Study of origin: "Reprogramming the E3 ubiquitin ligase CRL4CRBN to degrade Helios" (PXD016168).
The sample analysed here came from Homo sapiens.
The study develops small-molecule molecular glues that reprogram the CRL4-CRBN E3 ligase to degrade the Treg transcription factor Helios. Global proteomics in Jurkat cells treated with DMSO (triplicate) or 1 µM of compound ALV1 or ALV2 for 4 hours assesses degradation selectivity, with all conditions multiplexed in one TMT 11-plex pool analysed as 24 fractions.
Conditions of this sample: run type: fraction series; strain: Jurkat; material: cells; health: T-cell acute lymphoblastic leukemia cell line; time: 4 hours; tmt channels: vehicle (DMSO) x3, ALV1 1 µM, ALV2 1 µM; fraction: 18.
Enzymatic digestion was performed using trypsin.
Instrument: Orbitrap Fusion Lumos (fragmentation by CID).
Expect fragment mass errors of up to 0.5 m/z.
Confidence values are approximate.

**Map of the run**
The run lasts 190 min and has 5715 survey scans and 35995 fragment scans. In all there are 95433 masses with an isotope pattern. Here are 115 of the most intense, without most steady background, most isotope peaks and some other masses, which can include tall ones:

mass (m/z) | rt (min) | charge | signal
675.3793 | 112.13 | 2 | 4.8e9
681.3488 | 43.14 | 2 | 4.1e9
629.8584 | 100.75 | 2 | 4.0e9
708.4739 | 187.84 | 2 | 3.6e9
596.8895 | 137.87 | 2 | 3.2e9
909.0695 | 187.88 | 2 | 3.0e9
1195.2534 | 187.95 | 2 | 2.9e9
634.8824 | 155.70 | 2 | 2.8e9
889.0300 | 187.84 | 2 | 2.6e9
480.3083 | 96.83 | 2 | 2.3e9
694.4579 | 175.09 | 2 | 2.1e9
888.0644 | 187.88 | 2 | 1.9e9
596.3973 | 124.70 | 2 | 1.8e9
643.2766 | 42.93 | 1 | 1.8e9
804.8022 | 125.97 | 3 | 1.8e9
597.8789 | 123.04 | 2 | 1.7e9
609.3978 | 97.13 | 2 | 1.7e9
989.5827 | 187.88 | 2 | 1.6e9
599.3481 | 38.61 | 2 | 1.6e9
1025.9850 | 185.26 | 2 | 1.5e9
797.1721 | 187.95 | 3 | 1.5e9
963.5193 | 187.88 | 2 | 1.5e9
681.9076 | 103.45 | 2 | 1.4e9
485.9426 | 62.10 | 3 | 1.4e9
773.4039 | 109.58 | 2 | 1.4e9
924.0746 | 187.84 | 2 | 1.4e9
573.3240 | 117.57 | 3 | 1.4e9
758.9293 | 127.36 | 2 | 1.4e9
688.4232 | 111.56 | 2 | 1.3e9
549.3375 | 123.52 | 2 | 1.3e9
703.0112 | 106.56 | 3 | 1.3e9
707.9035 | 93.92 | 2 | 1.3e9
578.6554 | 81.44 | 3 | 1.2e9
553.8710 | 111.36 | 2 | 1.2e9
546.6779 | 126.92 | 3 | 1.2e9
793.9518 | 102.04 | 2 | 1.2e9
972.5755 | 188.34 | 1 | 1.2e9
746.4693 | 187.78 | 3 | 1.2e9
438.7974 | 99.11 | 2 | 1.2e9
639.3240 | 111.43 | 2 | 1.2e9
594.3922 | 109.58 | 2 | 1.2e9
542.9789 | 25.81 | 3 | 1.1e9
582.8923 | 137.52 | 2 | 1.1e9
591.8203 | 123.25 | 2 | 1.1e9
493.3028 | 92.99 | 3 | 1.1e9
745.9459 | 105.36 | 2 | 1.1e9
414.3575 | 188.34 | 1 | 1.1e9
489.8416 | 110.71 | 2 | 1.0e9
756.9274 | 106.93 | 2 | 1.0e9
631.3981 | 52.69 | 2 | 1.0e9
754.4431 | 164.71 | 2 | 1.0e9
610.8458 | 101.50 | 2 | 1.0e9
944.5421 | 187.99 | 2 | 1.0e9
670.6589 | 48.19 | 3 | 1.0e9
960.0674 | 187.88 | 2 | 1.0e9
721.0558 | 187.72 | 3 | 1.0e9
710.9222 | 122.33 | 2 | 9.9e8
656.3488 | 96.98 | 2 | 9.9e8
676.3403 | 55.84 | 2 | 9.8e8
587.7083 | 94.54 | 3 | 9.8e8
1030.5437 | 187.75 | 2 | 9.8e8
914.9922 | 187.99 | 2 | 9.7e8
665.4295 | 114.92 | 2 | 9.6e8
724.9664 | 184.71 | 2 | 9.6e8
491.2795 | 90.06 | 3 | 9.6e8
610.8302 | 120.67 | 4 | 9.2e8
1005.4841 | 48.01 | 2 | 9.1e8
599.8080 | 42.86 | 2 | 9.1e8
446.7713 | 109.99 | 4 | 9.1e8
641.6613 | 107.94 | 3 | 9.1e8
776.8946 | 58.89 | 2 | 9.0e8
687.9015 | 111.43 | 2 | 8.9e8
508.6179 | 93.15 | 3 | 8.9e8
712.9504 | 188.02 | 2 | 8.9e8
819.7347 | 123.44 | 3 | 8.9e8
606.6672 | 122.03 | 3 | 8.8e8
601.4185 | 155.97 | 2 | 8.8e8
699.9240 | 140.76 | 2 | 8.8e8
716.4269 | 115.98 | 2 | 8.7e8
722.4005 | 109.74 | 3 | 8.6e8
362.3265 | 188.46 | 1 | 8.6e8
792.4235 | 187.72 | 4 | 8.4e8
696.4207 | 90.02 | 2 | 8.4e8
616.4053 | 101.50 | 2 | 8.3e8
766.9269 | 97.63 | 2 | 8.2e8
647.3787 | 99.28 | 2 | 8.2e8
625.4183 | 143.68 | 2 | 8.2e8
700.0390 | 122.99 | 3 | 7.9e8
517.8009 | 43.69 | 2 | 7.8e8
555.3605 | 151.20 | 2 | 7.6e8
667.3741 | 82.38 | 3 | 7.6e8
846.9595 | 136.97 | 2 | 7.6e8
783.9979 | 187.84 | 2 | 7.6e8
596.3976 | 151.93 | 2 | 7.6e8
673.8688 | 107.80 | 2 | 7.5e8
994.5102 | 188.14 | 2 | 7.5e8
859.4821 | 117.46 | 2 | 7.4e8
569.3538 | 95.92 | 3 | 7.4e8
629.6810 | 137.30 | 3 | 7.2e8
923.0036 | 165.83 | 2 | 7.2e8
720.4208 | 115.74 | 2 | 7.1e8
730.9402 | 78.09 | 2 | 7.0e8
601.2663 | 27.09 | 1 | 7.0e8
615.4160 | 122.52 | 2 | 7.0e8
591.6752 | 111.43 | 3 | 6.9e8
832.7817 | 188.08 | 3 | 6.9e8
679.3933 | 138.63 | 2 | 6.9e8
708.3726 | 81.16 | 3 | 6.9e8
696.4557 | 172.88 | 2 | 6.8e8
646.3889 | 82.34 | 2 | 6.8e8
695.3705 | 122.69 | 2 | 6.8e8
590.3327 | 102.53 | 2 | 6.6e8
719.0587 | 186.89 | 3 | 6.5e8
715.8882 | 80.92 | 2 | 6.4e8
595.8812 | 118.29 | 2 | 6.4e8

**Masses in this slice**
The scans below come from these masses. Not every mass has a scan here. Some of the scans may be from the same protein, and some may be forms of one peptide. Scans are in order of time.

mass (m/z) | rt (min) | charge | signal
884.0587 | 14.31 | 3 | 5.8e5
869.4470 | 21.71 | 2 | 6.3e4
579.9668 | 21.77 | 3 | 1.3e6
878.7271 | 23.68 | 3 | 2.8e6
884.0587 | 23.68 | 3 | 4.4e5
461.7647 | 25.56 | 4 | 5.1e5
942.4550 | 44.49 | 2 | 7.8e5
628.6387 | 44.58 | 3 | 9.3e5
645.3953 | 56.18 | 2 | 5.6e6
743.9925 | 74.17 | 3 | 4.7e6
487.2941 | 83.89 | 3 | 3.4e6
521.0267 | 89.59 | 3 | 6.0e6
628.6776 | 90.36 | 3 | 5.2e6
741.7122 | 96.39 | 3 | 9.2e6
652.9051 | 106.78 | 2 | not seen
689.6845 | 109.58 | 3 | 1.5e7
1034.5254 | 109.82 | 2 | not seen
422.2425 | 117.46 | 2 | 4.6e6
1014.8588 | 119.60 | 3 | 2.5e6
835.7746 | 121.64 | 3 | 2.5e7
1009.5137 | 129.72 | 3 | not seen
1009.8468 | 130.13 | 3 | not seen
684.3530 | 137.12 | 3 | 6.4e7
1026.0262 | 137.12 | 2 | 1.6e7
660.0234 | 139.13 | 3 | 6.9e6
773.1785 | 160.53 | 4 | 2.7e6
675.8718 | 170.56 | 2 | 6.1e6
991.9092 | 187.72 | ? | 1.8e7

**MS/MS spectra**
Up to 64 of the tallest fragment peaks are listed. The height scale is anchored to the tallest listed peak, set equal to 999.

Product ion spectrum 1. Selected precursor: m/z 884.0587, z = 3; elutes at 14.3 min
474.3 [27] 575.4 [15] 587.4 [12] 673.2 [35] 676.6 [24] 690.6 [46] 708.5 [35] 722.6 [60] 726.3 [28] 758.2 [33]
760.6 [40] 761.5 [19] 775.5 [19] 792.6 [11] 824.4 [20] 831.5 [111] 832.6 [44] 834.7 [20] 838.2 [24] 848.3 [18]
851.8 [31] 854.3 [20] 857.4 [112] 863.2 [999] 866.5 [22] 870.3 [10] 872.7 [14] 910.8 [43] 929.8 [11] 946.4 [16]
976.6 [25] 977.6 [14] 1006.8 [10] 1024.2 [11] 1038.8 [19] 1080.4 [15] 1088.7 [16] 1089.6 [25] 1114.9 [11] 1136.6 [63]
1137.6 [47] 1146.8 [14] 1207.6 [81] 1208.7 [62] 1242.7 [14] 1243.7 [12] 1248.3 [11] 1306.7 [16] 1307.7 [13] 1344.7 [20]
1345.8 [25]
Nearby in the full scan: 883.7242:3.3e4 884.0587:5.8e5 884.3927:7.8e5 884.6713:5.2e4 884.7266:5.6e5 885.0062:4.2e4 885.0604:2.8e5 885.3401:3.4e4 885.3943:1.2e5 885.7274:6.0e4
Best candidate: (tmt)-ESEGQAPC(cam)M(ox)AHAC(cam)NSSTLGGQGR
Match confidence: 0.99
Runners-up: none in contention
Protein: Transcription termination factor 1 (TTF1, Q15361)
Marked peaks:
- 474.3: y5
- 708.5: y14++
- 722.6: b11++
- 760.6: b5
- 761.5: b5 isotope
- 831.5: b6
- 832.6: b6 isotope
- 838.2: b13++
- 976.6: y10
- 977.6: y10 isotope
- 1136.6: y11
- 1137.6: y11 isotope
- 1207.6: y12
- 1208.7: y12 isotope
- 1344.7: y13

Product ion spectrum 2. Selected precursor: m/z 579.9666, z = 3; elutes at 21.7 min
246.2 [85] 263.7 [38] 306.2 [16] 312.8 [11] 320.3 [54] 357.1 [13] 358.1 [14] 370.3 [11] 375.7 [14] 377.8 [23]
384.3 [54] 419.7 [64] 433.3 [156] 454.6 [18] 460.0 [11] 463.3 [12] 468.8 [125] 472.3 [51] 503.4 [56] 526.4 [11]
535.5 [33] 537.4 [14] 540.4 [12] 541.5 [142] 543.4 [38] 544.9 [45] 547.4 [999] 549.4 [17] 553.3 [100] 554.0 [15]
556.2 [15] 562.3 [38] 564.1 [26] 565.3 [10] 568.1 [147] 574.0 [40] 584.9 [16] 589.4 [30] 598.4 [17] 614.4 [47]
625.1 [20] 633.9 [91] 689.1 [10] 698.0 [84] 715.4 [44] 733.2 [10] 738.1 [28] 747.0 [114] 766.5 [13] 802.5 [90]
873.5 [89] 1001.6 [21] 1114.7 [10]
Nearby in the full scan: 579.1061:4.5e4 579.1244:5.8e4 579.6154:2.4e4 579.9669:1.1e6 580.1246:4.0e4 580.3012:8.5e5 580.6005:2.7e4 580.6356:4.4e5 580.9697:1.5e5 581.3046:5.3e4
Best candidate: (tmt)-RAS(ph)LQASTAAPEAR
Match confidence: 0.95
Runners-up: none in contention
Protein: AMP deaminase 2 (AMPD2, Q01433)
Marked peaks:
- 246.2: y2
- 263.7: b3-H3PO4++
- 320.3: b4-H3PO4++
- 384.3: b5-H3PO4++
- 433.3: b5++
- 468.8: b6++
- 472.3: y4
- 503.4: b7-H2O++
- 526.4: b3-H3PO4
- 543.4: y5
- 547.4: prec-H3PO4+++
- 574.0: prec-H2O+++
- 589.4: b9-H2O++
- 614.4: y6
- 698.0: b12-H3PO4++
- 715.4: y7
- 738.1: b12-H2O++
- 747.0: b12++
- 802.5: y8
- 873.5: y9
- 1001.6: y10
- 1114.7: y11

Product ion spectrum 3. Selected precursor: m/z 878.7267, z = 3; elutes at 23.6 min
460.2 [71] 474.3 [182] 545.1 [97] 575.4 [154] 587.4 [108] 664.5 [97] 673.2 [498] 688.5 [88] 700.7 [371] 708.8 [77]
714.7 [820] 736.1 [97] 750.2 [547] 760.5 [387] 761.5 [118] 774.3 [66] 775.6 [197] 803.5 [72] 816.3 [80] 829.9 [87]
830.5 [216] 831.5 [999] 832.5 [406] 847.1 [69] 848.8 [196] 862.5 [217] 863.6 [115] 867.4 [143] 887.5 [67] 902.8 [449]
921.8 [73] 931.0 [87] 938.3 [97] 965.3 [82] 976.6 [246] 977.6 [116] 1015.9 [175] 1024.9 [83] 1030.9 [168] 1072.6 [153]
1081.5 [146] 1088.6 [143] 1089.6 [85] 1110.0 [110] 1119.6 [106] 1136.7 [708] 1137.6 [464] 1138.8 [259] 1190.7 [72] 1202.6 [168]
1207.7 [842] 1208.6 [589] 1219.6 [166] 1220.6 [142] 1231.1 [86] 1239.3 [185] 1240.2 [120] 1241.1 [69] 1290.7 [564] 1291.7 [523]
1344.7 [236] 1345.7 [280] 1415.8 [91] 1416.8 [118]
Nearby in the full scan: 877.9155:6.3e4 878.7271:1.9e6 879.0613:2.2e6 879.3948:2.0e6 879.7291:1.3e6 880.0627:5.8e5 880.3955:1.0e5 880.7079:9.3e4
Against scan 1, the neutral mass is about 16.00 Da lighter. Shared peaks include scan 1's b5, b6, y5, y10, y11, y12, y13 and y14++. Moved by the same mass, divided by the ion's charge: that scan's b11++ to 714.7, b13++ to 829.9.
Best candidate: (tmt)-ESEGQAPC(cam)MAHAC(cam)NSSTLGGQGR
Match confidence: 0.99
Runners-up: none in contention
Protein: Transcription termination factor 1 (TTF1, Q15361)
Marked peaks:
- 474.3: y5
- 575.4: b3
- 587.4: y6
- 673.2: y13++
- 688.5: y7
- 708.8: y14++
- 714.7: b11++
- 750.2: b12++
- 760.5: b5
- 761.5: b5 isotope
- 774.3: y15++
- 775.6: y8
- 803.5: a6
- 829.9: b13++
- 831.5: b6
- 832.5: b6 isotope
- 862.5: y9
- 863.6: y9 isotope
- 902.8: y17++
- 938.3: y18++
- 976.6: y10
- 977.6: y10 isotope
- 1030.9: y20++
- 1088.6: b8
- 1089.6: b8 isotope
- 1119.6: y11-NH3
- 1136.7: y11
- 1137.6: y11 isotope
- 1190.7: y12-NH3
- 1207.7: y12
- 1208.6: y12 isotope
- 1219.6: b9
- 1220.6: b9 isotope
- 1290.7: b10
- 1291.7: b10 isotope
- 1344.7: y13
- 1415.8: y14

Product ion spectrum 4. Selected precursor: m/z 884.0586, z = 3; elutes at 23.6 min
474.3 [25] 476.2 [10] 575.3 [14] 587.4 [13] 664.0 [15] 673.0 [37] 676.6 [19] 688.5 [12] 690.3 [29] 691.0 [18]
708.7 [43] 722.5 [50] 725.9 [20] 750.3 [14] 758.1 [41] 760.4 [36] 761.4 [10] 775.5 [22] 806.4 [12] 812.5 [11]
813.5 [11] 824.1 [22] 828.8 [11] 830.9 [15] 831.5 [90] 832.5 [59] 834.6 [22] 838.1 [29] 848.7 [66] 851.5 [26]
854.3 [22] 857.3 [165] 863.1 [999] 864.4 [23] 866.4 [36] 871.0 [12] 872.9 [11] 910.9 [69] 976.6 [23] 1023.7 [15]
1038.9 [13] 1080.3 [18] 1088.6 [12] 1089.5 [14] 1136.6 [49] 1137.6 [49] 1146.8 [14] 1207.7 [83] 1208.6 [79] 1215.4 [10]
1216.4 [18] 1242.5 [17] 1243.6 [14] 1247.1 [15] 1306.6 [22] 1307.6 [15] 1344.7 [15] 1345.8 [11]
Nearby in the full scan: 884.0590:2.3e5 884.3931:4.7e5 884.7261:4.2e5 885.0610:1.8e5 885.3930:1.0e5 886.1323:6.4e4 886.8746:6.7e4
Same precursor as scan 1, but 9 min later. Recurring here: that scan's b6, b11++, b13++, y5, y10, y11, y12 and y14++.
Best candidate: (tmt)-ESEGQAPC(cam)M(ox)AHAC(cam)NSSTLGGQGR
Match confidence: 0.99
Runners-up: none in contention
Protein: Transcription termination factor 1 (TTF1, Q15361)
Marked peaks:
- 474.3: y5
- 673.0: y13++
- 708.7: y14++
- 722.5: b11++
- 758.1: b12++
- 760.4: b5
- 761.4: b5 isotope
- 775.5: y8
- 831.5: b6
- 832.5: b6 isotope
- 838.1: b13++
- 976.6: y10
- 1136.6: y11
- 1207.7: y12
- 1208.6: y12 isotope
- 1306.6: b10
- 1307.6: b10 isotope

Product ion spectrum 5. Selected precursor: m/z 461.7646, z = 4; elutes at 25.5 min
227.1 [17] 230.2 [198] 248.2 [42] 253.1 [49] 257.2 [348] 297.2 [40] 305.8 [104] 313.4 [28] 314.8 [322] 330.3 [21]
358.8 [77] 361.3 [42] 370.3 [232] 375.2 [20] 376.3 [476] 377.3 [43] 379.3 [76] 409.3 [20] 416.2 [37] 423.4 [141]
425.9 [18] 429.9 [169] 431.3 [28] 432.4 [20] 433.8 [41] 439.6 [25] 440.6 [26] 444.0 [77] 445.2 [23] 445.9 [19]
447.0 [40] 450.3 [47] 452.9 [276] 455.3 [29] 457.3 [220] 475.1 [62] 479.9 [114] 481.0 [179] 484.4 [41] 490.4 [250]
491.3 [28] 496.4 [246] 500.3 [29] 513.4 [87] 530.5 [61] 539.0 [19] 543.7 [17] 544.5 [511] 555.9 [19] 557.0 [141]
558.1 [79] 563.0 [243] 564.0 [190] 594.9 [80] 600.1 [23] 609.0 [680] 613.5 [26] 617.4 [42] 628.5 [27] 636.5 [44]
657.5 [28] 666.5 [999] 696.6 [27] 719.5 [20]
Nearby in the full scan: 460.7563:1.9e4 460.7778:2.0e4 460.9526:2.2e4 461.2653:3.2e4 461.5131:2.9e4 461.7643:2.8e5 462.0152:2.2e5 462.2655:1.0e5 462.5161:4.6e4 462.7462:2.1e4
Best candidate: (tmt)-K(tmt)EELEEDHK(tmt)
Match confidence: 0.99
Runners-up: none in contention
Protein: HMG box transcription factor BBX (BBX, Q8WY36)
Marked peaks:
- 257.2: y2++
- 314.8: y3++
- 370.3: y4-H2O++
- 376.3: y1
- 377.3: y1 isotope
- 379.3: y4++
- 423.4: b3++
- 457.3: prec-H2O++++
- 479.9: b4++
- 490.4: b8+++
- 496.4: y2-NH3
- 500.3: y6++
- 513.4: y2
- 544.5: b5++
- 609.0: b6++
- 666.5: b7++

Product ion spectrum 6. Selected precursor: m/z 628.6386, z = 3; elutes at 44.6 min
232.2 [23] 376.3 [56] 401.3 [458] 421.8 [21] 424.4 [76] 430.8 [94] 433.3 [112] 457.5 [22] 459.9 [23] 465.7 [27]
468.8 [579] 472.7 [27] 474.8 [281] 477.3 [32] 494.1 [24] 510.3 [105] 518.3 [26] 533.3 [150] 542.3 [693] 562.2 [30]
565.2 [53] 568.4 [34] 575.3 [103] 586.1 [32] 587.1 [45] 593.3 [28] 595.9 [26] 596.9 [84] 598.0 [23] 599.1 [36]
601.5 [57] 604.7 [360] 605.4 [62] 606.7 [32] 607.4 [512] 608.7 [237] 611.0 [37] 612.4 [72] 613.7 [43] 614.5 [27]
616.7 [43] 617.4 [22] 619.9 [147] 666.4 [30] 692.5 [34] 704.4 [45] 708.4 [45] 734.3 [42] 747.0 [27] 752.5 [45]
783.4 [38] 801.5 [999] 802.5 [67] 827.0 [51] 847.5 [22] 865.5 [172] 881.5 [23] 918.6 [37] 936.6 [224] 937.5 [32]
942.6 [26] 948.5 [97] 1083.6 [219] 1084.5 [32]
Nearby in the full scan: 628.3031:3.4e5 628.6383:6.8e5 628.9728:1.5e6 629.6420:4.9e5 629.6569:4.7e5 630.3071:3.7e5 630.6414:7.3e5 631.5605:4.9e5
Best candidate: (tmt)-EYETLAM(ox)PEGSQAGR
Match confidence: 0.99
Runners-up: none in contention
Protein: Transcription termination factor 1 (TTF1, Q15361)
Marked peaks:
- 232.2: y2
- 401.3: y8++
- 433.3: b5++
- 468.8: b6++
- 474.8: y9++
- 510.3: y10++
- 518.3: y5
- 533.3: b7-H2O++
- 542.3: b7++
- 575.3: y6
- 608.7: y12-H2O++ or y12-NH3++
- 617.4: y12++
- 704.4: y7
- 752.5: b4
- 801.5: y8
- 802.5: y8 isotope
- 827.0: b13++
- 847.5: b5-H2O
- 865.5: b5
- 918.6: b6-H2O
- 936.6: b6
- 937.5: b6 isotope
- 948.5: y9
- 1083.6: b7
- 1084.5: b7 isotope

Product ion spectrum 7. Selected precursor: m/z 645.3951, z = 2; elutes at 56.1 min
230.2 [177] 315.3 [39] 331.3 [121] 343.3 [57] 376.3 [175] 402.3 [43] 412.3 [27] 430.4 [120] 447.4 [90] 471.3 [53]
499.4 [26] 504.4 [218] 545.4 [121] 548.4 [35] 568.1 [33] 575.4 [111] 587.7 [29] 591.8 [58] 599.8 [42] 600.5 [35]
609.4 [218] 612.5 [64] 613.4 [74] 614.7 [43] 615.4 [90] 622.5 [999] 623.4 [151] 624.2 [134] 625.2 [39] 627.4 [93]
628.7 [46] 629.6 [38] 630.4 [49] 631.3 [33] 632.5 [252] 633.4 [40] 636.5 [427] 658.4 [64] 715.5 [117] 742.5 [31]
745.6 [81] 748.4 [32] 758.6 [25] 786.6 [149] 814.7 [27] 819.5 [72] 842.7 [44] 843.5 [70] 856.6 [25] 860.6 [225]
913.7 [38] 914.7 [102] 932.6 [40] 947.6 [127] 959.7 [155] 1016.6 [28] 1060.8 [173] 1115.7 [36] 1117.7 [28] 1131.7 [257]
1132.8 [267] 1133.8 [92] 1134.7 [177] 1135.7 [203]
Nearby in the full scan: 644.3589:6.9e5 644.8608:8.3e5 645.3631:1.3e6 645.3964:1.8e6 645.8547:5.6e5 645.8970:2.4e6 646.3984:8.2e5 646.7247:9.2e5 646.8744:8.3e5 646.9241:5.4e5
Best candidate: (tmt)-TVS(fo)LGAGAK(tmt)
Match confidence: 0.90
Runners-up: none in contention
Protein: Nucleophosmin (NPM1, P06748)
Marked peaks:
- 331.3: b1
- 376.3: y1
- 402.3: a2
- 412.3: b2-H2O
- 430.4: b2
- 447.4: y2
- 504.4: y3
- 545.4: b3
- 575.4: y4
- 615.4: y5-NH3
- 630.4: a4
- 632.5: y5
- 633.4: y5 isotope
- 636.5: prec-H2O++
- 658.4: b4
- 715.5: b5
- 745.6: y6
- 758.6: a6
- 786.6: b6
- 842.7: y7-H2O
- 860.6: y7
- 914.7: b8
- 959.7: y8

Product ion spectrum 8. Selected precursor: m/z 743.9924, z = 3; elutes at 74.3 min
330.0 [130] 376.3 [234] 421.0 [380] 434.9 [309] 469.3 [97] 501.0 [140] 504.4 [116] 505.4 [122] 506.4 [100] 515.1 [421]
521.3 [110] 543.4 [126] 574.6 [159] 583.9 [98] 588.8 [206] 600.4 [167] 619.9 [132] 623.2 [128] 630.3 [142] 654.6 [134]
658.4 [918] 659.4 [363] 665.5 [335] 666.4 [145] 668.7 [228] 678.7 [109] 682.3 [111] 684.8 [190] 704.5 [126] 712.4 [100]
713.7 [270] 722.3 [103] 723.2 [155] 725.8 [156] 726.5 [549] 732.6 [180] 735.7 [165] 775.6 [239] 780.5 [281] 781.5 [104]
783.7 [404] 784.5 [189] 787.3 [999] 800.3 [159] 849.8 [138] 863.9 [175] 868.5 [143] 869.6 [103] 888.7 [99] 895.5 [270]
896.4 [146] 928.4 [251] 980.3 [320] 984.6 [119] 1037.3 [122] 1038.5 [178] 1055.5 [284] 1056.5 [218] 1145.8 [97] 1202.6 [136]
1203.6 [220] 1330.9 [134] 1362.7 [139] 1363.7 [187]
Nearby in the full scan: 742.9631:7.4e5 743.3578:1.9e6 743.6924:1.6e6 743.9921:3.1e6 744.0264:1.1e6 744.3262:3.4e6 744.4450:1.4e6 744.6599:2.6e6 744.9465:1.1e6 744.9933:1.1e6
Best candidate: (tmt)-MC(cam)HPLC(cam)FC(cam)DDC(cam)EK(tmt)
Match confidence: 0.99
Runners-up: none in contention
Protein: Ankyrin repeat domain-containing protein 27 (ANKRD27, Q96NW4)
Marked peaks:
- 330.0: b3++
- 376.3: y1
- 434.9: b5++
- 505.4: y2
- 515.1: b6++
- 521.3: b2
- 630.3: a3
- 658.4: b3
- 659.4: b3 isotope
- 665.5: y3
- 666.4: y3 isotope
- 668.7: b8++
- 725.8: b9++
- 780.5: y4
- 781.5: y4 isotope
- 783.7: b10++
- 787.3: y10++
- 868.5: b5
- 895.5: y5
- 896.4: y5 isotope
- 1038.5: y6-NH3
- 1055.5: y6
- 1056.5: y6 isotope
- 1202.6: y7
- 1362.7: y8

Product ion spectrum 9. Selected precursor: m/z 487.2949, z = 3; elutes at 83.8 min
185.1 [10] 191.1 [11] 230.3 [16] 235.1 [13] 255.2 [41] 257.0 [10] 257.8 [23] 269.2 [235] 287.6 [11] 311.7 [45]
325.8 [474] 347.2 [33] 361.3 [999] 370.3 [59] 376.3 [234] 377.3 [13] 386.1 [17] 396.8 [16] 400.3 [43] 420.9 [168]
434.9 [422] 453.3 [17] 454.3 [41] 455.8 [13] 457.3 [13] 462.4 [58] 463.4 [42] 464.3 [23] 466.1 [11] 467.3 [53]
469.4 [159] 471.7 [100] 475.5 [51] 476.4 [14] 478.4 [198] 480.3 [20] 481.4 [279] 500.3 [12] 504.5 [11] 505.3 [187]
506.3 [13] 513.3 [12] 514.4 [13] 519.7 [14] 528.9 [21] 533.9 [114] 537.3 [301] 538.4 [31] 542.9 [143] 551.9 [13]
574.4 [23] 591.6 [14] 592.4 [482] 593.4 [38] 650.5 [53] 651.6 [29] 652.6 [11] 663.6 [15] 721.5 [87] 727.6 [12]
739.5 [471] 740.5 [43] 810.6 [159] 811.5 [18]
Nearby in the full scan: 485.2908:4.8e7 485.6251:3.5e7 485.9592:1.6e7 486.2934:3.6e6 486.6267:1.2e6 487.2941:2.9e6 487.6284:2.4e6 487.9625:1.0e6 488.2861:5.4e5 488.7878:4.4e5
Best candidate: (tmt)-GIHLAFSEK(tmt)
Match confidence: 0.99
Runners-up: none in contention
Protein: Sentrin-specific protease 5 (SENP5, Q96HI0)
Marked peaks:
- 269.2: b3++
- 325.8: b4++
- 361.3: b5++
- 370.3: y4++
- 376.3: y1
- 377.3: y1 isotope
- 400.3: b2
- 434.9: b6++
- 462.4: y6++
- 469.4: b7-H2O++
- 478.4: b7++
- 481.4: prec-H2O+++
- 505.3: y2
- 506.3: y2 isotope
- 533.9: b8-H2O++
- 537.3: b3
- 538.4: b3 isotope
- 542.9: b8++
- 574.4: y3-H2O
- 592.4: y3
- 593.4: y3 isotope
- 650.5: b4
- 651.6: b4 isotope
- 721.5: b5
- 739.5: y4
- 740.5: y4 isotope
- 810.6: y5
- 811.5: y5 isotope

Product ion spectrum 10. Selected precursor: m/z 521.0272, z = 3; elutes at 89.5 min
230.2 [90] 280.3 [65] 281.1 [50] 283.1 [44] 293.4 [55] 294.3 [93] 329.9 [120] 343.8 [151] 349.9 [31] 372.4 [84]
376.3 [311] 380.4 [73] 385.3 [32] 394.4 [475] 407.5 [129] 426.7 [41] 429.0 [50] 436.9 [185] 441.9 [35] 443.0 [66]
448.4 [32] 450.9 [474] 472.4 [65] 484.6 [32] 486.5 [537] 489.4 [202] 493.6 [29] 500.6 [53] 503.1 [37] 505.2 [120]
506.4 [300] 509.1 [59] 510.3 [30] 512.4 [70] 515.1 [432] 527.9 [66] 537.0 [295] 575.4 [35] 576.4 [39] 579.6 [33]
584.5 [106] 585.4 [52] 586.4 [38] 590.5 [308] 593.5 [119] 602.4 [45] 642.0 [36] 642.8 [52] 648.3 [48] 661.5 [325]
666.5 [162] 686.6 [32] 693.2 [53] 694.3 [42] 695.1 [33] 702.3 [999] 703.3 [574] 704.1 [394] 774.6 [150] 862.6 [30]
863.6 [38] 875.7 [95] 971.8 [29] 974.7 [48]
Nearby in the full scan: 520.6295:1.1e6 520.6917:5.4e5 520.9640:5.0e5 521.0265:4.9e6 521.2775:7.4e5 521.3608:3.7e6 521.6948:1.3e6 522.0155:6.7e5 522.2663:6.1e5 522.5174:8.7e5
Best candidate: (tmt)-K(tmt)VTLATLK(tmt)
Match confidence: 0.99
Runners-up: none in contention
Protein: Nucleophosmin (NPM1, P06748)
Marked peaks:
- 294.3: b1++
- 343.8: b2++
- 376.3: y1
- 394.4: b3++
- 450.9: b4++
- 472.4: y2-NH3
- 486.5: b5++
- 489.4: y2
- 515.1: prec-H2O+++
- 537.0: b6++
- 584.5: b7-H2O++
- 590.5: y3
- 593.5: b7++
- 661.5: y4
- 686.6: b2
- 774.6: y5
- 875.7: y6
- 971.8: b5
- 974.7: y7

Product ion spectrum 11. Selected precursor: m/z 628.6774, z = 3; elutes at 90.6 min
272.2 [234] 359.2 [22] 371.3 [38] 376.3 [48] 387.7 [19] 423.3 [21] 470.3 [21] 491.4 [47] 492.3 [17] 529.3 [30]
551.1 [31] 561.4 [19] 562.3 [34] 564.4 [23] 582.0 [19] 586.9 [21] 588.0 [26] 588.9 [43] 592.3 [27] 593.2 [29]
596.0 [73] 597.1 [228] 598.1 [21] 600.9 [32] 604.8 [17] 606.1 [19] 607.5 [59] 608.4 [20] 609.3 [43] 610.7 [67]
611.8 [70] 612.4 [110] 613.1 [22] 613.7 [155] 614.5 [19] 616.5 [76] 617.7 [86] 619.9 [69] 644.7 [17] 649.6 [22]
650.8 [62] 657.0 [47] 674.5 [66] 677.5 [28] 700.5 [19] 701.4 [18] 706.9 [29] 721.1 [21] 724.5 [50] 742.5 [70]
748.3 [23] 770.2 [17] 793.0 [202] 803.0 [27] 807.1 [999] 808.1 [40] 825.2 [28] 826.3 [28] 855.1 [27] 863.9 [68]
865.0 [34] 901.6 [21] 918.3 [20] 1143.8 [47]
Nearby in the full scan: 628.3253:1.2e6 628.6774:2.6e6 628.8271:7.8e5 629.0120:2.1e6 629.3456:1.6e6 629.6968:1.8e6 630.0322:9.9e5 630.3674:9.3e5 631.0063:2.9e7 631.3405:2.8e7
Best candidate: (tmt)-EIGPFQLEPSREPR
Match confidence: 0.99
Runners-up: none in contention
Protein: Rabenosyn-5 (RBSN, Q9H1K0)
Marked peaks:
- 272.2: y2
- 359.2: b1
- 529.3: b3
- 706.9: y12++
- 742.5: b11++
- 807.1: b12++
- 901.6: b6
- 1143.8: b8

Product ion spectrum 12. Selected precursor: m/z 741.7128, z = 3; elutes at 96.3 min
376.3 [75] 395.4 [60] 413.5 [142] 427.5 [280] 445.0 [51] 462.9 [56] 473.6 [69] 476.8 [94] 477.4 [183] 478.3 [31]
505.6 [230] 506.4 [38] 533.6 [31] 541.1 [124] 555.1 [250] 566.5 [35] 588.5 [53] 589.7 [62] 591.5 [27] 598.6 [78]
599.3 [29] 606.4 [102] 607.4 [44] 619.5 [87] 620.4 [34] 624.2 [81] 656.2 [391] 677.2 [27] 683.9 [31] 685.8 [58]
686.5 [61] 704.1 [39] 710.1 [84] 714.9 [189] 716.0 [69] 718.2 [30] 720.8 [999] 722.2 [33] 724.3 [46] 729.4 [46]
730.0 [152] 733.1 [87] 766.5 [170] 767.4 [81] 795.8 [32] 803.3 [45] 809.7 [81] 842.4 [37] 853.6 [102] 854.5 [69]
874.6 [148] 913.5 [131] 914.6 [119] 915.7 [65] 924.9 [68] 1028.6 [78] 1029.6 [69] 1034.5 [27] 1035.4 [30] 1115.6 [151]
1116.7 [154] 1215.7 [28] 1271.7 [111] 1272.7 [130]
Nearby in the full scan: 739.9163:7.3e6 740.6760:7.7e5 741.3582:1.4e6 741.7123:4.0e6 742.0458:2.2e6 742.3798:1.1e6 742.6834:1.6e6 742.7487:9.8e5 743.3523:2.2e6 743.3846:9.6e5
Best candidate: (tmt)-EM(ox)LPHVGVSDFC(cam)ETK(tmt)
Match confidence: 0.99
Runners-up: none in contention
Protein: DNA-directed RNA polymerase II subunit RPB2 (POLR2B, P30876)
Marked peaks:
- 376.3: y1
- 427.5: b5++
- 476.8: b6++
- 477.4: y2
- 505.6: b7++
- 555.1: b8++
- 588.5: y3-H2O
- 591.5: a3
- 606.4: y3
- 607.4: y3 isotope
- 619.5: b3
- 620.4: b3 isotope
- 656.2: b10++
- 720.8: b11-H2O++
- 729.4: b11++
- 766.5: y4
- 767.4: y4 isotope
- 809.7: b12++
- 853.6: b5
- 854.5: b5 isotope
- 913.5: y5
- 1028.6: y6
- 1115.6: y7
- 1271.7: y9

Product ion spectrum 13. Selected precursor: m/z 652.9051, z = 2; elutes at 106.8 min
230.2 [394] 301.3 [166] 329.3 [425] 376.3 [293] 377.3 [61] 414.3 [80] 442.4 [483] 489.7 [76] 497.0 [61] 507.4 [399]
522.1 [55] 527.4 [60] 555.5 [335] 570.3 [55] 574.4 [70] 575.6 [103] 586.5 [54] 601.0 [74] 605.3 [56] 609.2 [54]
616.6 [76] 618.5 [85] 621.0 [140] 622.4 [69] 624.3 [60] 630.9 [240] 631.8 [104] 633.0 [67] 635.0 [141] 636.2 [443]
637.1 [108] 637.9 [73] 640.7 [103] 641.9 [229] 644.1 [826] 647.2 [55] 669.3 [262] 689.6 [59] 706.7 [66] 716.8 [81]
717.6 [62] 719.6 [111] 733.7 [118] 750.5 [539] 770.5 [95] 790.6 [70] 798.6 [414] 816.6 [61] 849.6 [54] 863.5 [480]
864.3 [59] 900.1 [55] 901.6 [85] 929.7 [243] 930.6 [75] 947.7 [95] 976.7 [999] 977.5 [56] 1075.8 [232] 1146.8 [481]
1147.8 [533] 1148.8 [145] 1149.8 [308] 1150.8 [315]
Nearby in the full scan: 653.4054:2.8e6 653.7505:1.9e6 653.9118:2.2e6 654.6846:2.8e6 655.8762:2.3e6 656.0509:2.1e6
Best candidate: (tmt)-VLLNEMK(tmt)
Match confidence: 0.99
Runners-up: none in contention
Protein: AMP deaminase 2 (AMPD2, Q01433)
Marked peaks:
- 301.3: a1
- 329.3: b1
- 376.3: y1
- 377.3: y1 isotope
- 414.3: a2
- 442.4: b2
- 507.4: y2
- 527.4: a3
- 555.5: b3
- 618.5: y3-H2O
- 636.2: y3
- 637.1: y3 isotope
- 644.1: prec-H2O++
- 750.5: y4
- 770.5: a5
- 798.6: b5
- 863.5: y5
- 901.6: a6
- 929.7: b6
- 930.6: b6 isotope
- 976.7: y6
- 977.5: y6 isotope

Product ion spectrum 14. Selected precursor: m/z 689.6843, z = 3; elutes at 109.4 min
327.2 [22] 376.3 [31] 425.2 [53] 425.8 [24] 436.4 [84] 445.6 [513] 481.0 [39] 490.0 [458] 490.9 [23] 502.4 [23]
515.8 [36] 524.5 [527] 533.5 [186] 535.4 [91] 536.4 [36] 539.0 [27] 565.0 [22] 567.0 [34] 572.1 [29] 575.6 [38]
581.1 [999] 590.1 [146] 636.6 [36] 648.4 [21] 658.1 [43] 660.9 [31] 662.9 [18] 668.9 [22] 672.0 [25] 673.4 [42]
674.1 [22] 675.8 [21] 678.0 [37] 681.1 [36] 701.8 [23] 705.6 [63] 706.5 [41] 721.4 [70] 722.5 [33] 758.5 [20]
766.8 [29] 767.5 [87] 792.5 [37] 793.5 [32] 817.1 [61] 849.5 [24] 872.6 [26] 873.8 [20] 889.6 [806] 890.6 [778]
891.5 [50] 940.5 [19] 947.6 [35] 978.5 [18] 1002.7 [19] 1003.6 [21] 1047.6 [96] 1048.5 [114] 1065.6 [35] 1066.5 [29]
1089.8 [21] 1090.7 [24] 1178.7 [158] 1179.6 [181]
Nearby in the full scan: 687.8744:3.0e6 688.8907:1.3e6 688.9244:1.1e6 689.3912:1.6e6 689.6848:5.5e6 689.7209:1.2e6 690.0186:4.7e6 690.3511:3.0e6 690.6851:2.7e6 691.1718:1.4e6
Best candidate: (tmt)-ENTM(ox)QESLPSGIVNFR
Match confidence: 0.99
Runners-up: none in contention
Protein: Telomere-associated protein RIF1 (RIF1, Q5UIP0)
Marked peaks:
- 436.4: y3
- 445.6: y8++
- 490.0: b6++
- 533.5: b7++
- 535.4: y4
- 581.1: b8-H2O++
- 590.1: b8++
- 648.4: y5
- 674.1: y12++
- 705.6: y6
- 721.4: b4
- 722.5: b4 isotope
- 792.5: y7
- 849.5: b5
- 872.6: y8-NH3
- 889.6: y8
- 978.5: b6
- 1002.7: y9
- 1047.6: b7-H2O
- 1048.5: b7-NH3
- 1065.6: b7
- 1066.5: b7 isotope
- 1089.8: y10
- 1178.7: b8

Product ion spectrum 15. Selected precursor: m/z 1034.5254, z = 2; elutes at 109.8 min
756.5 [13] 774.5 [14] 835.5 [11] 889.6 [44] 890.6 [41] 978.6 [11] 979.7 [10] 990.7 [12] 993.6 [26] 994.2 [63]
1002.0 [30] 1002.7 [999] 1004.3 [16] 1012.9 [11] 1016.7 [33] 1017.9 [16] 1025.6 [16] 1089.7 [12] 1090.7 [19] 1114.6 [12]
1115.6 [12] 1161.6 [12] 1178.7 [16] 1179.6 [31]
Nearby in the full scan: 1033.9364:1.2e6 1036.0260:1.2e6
Best candidate: (tmt)-ENTM(ox)QESLPSGIVNFR at M+1
Match confidence: 0.40
Runners-up: none in contention
Protein: Telomere-associated protein RIF1 (RIF1, Q5UIP0), if the peptide is right
Marked peaks:
- 889.6: y8
- 1002.7: y9

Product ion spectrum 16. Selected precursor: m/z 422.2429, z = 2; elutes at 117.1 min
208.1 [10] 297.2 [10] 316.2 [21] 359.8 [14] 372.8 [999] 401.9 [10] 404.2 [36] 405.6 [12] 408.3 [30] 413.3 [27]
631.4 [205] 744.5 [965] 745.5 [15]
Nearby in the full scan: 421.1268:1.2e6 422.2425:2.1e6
Best candidate: no confident match

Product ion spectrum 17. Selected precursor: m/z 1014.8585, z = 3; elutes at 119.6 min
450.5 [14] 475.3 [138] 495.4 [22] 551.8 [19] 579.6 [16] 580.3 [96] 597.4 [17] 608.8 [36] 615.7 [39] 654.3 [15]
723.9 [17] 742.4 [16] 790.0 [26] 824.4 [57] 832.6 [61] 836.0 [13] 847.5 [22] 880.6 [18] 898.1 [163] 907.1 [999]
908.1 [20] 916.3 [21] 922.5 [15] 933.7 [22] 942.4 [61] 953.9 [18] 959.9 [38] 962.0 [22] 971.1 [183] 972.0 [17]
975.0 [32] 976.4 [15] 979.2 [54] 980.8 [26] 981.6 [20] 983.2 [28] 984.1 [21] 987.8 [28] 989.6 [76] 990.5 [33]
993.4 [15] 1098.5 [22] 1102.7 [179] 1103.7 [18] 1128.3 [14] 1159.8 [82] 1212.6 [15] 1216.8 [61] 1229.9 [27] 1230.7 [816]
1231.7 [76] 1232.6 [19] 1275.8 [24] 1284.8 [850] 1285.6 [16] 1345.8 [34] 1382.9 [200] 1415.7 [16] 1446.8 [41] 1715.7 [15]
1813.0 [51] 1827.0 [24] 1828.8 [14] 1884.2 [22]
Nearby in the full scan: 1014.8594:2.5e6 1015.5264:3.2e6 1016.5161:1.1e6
Best candidate: (tmt)-EEETEAAIGAPPTATEGPETK(tmt)PVLM(ox)
Match confidence: 0.99
Runners-up: none in contention
Protein: Transcription intermediary factor 1-beta (TRIM28, Q13263)
Marked peaks:
- 475.3: y4
- 580.3: y8++ or b9++
- 790.0: b14-H2O++
- 832.6: y5
- 847.5: b5
- 898.1: y15-H2O++
- 907.1: y15++
- 933.7: y6
- 971.1: y17++
- 989.6: b7
- 990.5: b7 isotope
- 1102.7: b8
- 1103.7: b8 isotope
- 1159.8: y8
- 1216.8: y9
- 1230.7: b10
- 1231.7: b10 isotope
- 1275.8: b21-H2O++
- 1284.8: b21++
- 1345.8: y10
- 1382.9: b23++
- 1446.8: y11
- 1813.0: y15
- 1827.0: b16
- 1884.2: y16

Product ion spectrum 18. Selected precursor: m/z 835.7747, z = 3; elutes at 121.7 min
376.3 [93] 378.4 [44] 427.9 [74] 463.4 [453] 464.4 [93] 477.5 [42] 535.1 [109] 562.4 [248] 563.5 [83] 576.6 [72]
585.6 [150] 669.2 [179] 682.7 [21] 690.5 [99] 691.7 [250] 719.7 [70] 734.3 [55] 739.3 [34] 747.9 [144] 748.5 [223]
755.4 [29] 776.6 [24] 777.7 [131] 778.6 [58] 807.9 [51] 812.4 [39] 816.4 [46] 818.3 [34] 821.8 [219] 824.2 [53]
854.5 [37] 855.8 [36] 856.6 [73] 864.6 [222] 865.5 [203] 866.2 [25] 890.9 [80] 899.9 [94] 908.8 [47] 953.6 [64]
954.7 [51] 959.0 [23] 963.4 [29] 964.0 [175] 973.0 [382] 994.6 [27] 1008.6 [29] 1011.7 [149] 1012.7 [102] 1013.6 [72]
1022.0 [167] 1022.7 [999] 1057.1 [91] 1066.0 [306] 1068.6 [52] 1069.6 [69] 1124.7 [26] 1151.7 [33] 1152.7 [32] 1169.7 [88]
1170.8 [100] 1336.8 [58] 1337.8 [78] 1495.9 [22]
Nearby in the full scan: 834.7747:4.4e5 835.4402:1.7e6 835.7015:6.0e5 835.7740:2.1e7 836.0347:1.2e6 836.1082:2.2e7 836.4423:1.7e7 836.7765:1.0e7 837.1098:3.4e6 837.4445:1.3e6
Best candidate: (tmt)-C(cam)HVEVVDTPDIFSSQVSK(tmt)
Match confidence: 0.99
Runners-up: none in contention
Protein: GTPase IMAP family member 1 (GIMAP1, Q8WWP7)
Marked peaks:
- 376.3: y1
- 378.4: b4++
- 427.9: b5++
- 463.4: y2
- 464.4: y2 isotope
- 477.5: b6++
- 535.1: b7++
- 562.4: y3
- 563.5: y3 isotope
- 585.6: b8++
- 669.2: y10++
- 690.5: y4
- 691.7: b10++
- 719.7: y11++
- 747.9: b11++
- 755.4: b4
- 821.8: b12++
- 854.5: b5
- 864.6: y6
- 953.6: b6
- 994.6: y7-NH3
- 1011.7: y7
- 1012.7: y7 isotope
- 1022.0: b16++
- 1068.6: b7
- 1124.7: y8
- 1151.7: b8-H2O
- 1169.7: b8
- 1336.8: y10

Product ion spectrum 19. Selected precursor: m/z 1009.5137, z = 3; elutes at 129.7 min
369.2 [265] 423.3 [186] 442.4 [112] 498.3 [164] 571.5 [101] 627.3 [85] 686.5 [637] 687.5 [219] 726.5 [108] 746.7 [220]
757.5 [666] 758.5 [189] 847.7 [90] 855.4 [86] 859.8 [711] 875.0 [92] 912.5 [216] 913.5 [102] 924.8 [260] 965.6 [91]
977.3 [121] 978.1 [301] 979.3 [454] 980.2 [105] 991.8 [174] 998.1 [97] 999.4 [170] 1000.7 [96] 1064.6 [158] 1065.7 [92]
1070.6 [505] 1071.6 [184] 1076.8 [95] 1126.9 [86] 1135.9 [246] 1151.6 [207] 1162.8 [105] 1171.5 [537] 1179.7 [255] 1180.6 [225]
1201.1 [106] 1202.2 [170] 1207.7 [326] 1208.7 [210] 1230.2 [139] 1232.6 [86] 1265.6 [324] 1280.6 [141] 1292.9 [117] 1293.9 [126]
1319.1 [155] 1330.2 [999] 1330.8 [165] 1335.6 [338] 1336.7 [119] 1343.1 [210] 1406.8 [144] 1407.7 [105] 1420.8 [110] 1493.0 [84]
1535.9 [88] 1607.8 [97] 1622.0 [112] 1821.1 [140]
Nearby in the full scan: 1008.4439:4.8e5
Best candidate: (tmt)-IVEDAPPIDLQAEAQHASGEVEEPPR
Match confidence: 0.99
Runners-up: none in contention
Protein: DNA-directed RNA polymerase II subunit RPB2 (POLR2B, P30876)
Marked peaks:
- 369.2: y3
- 442.4: b2
- 498.3: y4
- 571.5: b3
- 627.3: y5
- 686.5: b4
- 687.5: b4 isotope
- 726.5: y6
- 757.5: b5
- 758.5: b5 isotope
- 855.4: y7
- 912.5: y8
- 913.5: y8 isotope
- 924.8: y17++
- 979.3: b16++
- 999.4: y9
- 1064.6: b8
- 1065.7: b8 isotope
- 1070.6: y10
- 1071.6: y10 isotope
- 1135.9: y21++
- 1171.5: y22++
- 1179.7: b9
- 1180.6: b9 isotope
- 1201.1: b21++
- 1207.7: y11
- 1208.7: y11 isotope
- 1265.6: b22++
- 1292.9: b10 or y24++
- 1335.6: y12
- 1336.7: y12 isotope
- 1343.1: y25++
- 1406.8: y13
- 1407.7: y13 isotope
- 1420.8: b11
- 1535.9: y14

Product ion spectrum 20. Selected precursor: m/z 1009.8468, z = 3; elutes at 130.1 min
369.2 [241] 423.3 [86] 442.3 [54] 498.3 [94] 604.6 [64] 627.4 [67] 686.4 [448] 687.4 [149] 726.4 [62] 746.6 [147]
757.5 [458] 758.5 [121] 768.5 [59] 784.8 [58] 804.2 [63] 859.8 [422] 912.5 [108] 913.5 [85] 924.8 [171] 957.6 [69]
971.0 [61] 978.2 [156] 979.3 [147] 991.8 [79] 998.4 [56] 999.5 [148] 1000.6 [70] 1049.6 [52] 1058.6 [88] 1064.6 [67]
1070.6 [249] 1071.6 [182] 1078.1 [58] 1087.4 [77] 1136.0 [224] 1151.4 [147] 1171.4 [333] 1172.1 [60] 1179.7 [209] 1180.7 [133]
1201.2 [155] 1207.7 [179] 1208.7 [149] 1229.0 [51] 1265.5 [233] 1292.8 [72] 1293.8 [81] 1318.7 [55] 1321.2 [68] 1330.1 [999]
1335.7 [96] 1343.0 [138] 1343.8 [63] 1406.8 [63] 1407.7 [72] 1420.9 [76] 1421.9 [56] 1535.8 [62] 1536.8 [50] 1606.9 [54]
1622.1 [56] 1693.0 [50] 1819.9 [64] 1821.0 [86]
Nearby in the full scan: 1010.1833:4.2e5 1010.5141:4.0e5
Against scan 19, this peptide measures about 1.00 Da heavier. The peaks in common include that scan's y11, y12, y13, y14, y17++, y21++, y22++ and y25++.
Best candidate: (tmt)-IVEDAPPIDLQ(deam)AEAQHASGEVEEPPR
Match confidence: 0.95
Runners-up: none in contention
Protein: DNA-directed RNA polymerase II subunit RPB2 (POLR2B, P30876)
Marked peaks:
- 369.2: y3
- 442.3: b2
- 498.3: y4
- 627.4: y5
- 686.4: b4
- 687.4: b4 isotope
- 726.4: y6
- 757.5: b5
- 758.5: b5 isotope
- 768.5: y14++
- 804.2: y15++
- 859.8: y16-H2O++
- 912.5: y8
- 924.8: y17++
- 999.5: y9
- 1000.6: y9 isotope
- 1049.6: b18-H2O++
- 1058.6: b18++
- 1064.6: b8
- 1070.6: y10
- 1071.6: y10 isotope
- 1078.1: b19-H2O++
- 1136.0: y21++
- 1171.4: y22++
- 1179.7: b9
- 1180.7: b9 isotope
- 1201.2: b21++
- 1207.7: y11
- 1208.7: y11 isotope
- 1265.5: b22++
- 1292.8: b10
- 1293.8: y24++
- 1318.7: y12-NH3
- 1330.1: b23++
- 1335.7: y12
- 1343.0: y25++
- 1406.8: y13
- 1535.8: y14
- 1536.8: y14 isotope
- 1606.9: y15
- 1622.1: b13
- 1693.0: b14
- 1821.0: b15

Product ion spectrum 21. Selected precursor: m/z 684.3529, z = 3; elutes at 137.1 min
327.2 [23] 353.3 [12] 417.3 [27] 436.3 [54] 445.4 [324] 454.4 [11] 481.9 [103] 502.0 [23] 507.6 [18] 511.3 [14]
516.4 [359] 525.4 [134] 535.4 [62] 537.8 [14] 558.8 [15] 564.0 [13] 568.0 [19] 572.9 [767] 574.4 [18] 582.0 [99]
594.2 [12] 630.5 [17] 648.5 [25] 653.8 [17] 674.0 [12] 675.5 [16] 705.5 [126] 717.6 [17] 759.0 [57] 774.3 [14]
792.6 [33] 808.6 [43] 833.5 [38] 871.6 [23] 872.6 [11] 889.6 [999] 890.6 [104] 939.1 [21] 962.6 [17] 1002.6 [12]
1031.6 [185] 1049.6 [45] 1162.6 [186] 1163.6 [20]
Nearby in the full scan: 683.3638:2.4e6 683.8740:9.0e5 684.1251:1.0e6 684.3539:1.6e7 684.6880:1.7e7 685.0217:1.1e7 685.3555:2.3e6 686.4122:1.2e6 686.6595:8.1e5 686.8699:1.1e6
Relative to scan 14, this peptide measures about 15.99 Da lighter. Recurring here: that scan's y3, y4, y5, y6, y7, y8 and y9. Moved by the same mass, divided by the ion's charge: that scan's b5 to 833.5, b6++ to 481.9, b7 to 1049.6, b7++ to 525.4, b8 to 1162.6.
Best candidate: (tmt)-ENTMQESLPSGIVNFR
Match confidence: 0.99
Runners-up: none in contention
Protein: Telomere-associated protein RIF1 (RIF1, Q5UIP0)
Marked peaks:
- 417.3: b5++
- 436.3: y3
- 445.4: a2 or y8++
- 481.9: b6++
- 502.0: y9++
- 525.4: b7++
- 535.4: y4
- 572.9: b8-H2O++
- 582.0: b8++
- 648.5: y5
- 705.5: y6
- 759.0: b12++
- 792.6: y7
- 808.6: b13++
- 833.5: b5
- 871.6: y8-H2O
- 872.6: y8-H2O isotope
- 889.6: y8
- 890.6: y8 isotope
- 939.1: b15++
- 1002.6: y9
- 1031.6: b7-H2O
- 1049.6: b7
- 1162.6: b8
- 1163.6: b8 isotope

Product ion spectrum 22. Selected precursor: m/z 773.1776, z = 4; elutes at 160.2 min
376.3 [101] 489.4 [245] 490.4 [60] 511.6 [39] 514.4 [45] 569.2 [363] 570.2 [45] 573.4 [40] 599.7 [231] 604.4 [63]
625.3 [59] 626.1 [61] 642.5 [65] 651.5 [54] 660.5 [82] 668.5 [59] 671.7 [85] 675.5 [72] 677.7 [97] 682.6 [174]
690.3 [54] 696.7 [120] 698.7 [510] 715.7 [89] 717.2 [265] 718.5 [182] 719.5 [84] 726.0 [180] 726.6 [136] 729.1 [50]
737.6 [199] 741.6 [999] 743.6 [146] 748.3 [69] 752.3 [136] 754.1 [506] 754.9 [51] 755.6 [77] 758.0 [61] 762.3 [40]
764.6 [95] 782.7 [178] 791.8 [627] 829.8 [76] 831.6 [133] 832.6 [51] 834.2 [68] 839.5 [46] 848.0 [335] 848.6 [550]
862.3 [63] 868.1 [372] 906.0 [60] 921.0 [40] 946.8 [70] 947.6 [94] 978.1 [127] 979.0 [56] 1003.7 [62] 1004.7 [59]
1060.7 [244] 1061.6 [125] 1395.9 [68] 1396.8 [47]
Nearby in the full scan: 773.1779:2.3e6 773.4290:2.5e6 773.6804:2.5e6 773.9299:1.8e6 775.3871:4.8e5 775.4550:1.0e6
Best candidate: (tmt)-K(tmt)GYLTDLNSMIPTHGGDINDIK(tmt)
Match confidence: 0.99
Runners-up: none in contention
Protein: Pre-mRNA-processing factor 6 (PRPF6, O94906)
Marked peaks:
- 376.3: y1
- 489.4: y2
- 490.4: y2 isotope
- 511.6: b5++
- 569.2: b6++
- 599.7: y9++
- 604.4: y3
- 625.3: b7++
- 677.7: b14+++
- 682.6: b8++
- 696.7: b15+++
- 698.7: y11++
- 715.7: b16+++
- 718.5: y4
- 719.5: y4 isotope
- 726.0: b9++
- 754.1: b17+++
- 791.8: b18+++ or b10++
- 831.6: y5
- 832.6: y5 isotope
- 848.0: b11++
- 868.1: b20+++
- 921.0: y15++
- 1060.7: y8
- 1061.6: y8 isotope
- 1395.9: y11
- 1396.8: y11 isotope

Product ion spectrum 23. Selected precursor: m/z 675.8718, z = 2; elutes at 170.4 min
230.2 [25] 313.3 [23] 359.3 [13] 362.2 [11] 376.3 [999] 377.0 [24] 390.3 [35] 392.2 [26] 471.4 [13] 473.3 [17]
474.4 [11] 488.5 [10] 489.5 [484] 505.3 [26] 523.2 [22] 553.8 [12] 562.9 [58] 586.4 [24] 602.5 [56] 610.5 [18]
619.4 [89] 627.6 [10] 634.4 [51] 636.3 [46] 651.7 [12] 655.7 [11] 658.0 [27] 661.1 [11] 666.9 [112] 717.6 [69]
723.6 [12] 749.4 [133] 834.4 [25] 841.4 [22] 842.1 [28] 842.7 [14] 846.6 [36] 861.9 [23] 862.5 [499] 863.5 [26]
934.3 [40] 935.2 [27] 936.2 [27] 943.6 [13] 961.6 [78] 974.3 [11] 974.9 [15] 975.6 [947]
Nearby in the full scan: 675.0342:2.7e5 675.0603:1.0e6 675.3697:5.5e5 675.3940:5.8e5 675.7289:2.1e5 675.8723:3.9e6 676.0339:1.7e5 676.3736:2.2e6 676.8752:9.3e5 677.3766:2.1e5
Best candidate: (ac)-ALYDEDLLK(tmt)
Match confidence: 0.99
Runners-up: none in contention
Protein: Ankyrin repeat domain-containing protein 27 (ANKRD27, Q96NW4)
Marked peaks:
- 376.3: y1
- 390.3: b3
- 489.5: y2
- 505.3: b4
- 562.9: y7++
- 602.5: y3
- 619.4: y8++
- 634.4: b5
- 666.9: prec-H2O++
- 717.6: y4
- 749.4: b6
- 834.4: a7
- 846.6: y5
- 862.5: b7
- 863.5: b7 isotope
- 961.6: y6
- 975.6: b8

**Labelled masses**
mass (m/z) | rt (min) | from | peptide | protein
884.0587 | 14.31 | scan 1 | (tmt)-ESEGQAPC(cam)M(ox)AHAC(cam)NSSTLGGQGR | TTF1
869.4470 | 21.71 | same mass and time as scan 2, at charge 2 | (tmt)-RAS(ph)LQASTAAPEAR | AMPD2
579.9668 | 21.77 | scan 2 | (tmt)-RAS(ph)LQASTAAPEAR | AMPD2
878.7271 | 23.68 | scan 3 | (tmt)-ESEGQAPC(cam)MAHAC(cam)NSSTLGGQGR | TTF1
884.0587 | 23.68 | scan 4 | (tmt)-ESEGQAPC(cam)M(ox)AHAC(cam)NSSTLGGQGR | TTF1
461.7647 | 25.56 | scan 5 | (tmt)-K(tmt)EELEEDHK(tmt) | BBX
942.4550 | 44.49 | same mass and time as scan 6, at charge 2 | (tmt)-EYETLAM(ox)PEGSQAGR | TTF1
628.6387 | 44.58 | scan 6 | (tmt)-EYETLAM(ox)PEGSQAGR | TTF1
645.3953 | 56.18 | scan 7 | (tmt)-TVS(fo)LGAGAK(tmt) | NPM1
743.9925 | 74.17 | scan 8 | (tmt)-MC(cam)HPLC(cam)FC(cam)DDC(cam)EK(tmt) | ANKRD27
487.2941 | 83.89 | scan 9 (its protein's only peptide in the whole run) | (tmt)-GIHLAFSEK(tmt) | SENP5 (rests on one peptide)
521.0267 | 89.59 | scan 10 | (tmt)-K(tmt)VTLATLK(tmt) | NPM1
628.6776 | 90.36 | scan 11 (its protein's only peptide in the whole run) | (tmt)-EIGPFQLEPSREPR | RBSN (rests on one peptide)
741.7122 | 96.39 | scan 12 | (tmt)-EM(ox)LPHVGVSDFC(cam)ETK(tmt) | POLR2B
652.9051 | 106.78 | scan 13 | (tmt)-VLLNEMK(tmt) | AMPD2
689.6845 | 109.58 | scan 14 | (tmt)-ENTM(ox)QESLPSGIVNFR | RIF1
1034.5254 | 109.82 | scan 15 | (tmt)-ENTM(ox)QESLPSGIVNFR at M+1 (only a guess) | RIF1, if the peptide is right
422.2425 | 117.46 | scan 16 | unlabelled | -
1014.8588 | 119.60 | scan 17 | (tmt)-EEETEAAIGAPPTATEGPETK(tmt)PVLM(ox) | TRIM28
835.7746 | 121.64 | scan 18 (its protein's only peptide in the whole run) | (tmt)-C(cam)HVEVVDTPDIFSSQVSK(tmt) | GIMAP1 (rests on one peptide)
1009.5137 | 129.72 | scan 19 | (tmt)-IVEDAPPIDLQAEAQHASGEVEEPPR | POLR2B
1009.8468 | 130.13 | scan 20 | (tmt)-IVEDAPPIDLQ(deam)AEAQHASGEVEEPPR | POLR2B
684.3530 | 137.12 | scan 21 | (tmt)-ENTMQESLPSGIVNFR | RIF1
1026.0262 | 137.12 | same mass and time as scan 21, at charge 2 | (tmt)-ENTMQESLPSGIVNFR | RIF1
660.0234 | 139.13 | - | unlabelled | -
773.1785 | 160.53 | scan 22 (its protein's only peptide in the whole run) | (tmt)-K(tmt)GYLTDLNSMIPTHGGDINDIK(tmt) | PRPF6 (rests on one peptide)
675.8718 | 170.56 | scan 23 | (ac)-ALYDEDLLK(tmt) | ANKRD27
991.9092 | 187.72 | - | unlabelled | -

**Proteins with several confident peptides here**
- Scans 1, 3, 4 and 6: 2 peptides of Transcription termination factor 1 (TTF1, Q15361). These scans cover residues 230-244 and 880-902 of its 905 residues.
- Scans 2 and 13: 2 peptides of AMP deaminase 2 (AMPD2, Q01433). These scans cover residues 20-33 and 336-342 of its 825 residues.
- Scans 7 and 10: 2 peptides of Nucleophosmin (NPM1, P06748). These scans cover residues 46-54 and 73-80 of its 294 residues.
- Scans 8 and 23: 2 peptides of Ankyrin repeat domain-containing protein 27 (ANKRD27, Q96NW4). These scans cover residues 2-10 and 430-442 of its 1050 residues.
- Scans 12, 19 and 20: 2 peptides of DNA-directed RNA polymerase II subunit RPB2 (POLR2B, P30876). These scans cover residues 58-83 and 346-360 of its 1174 residues.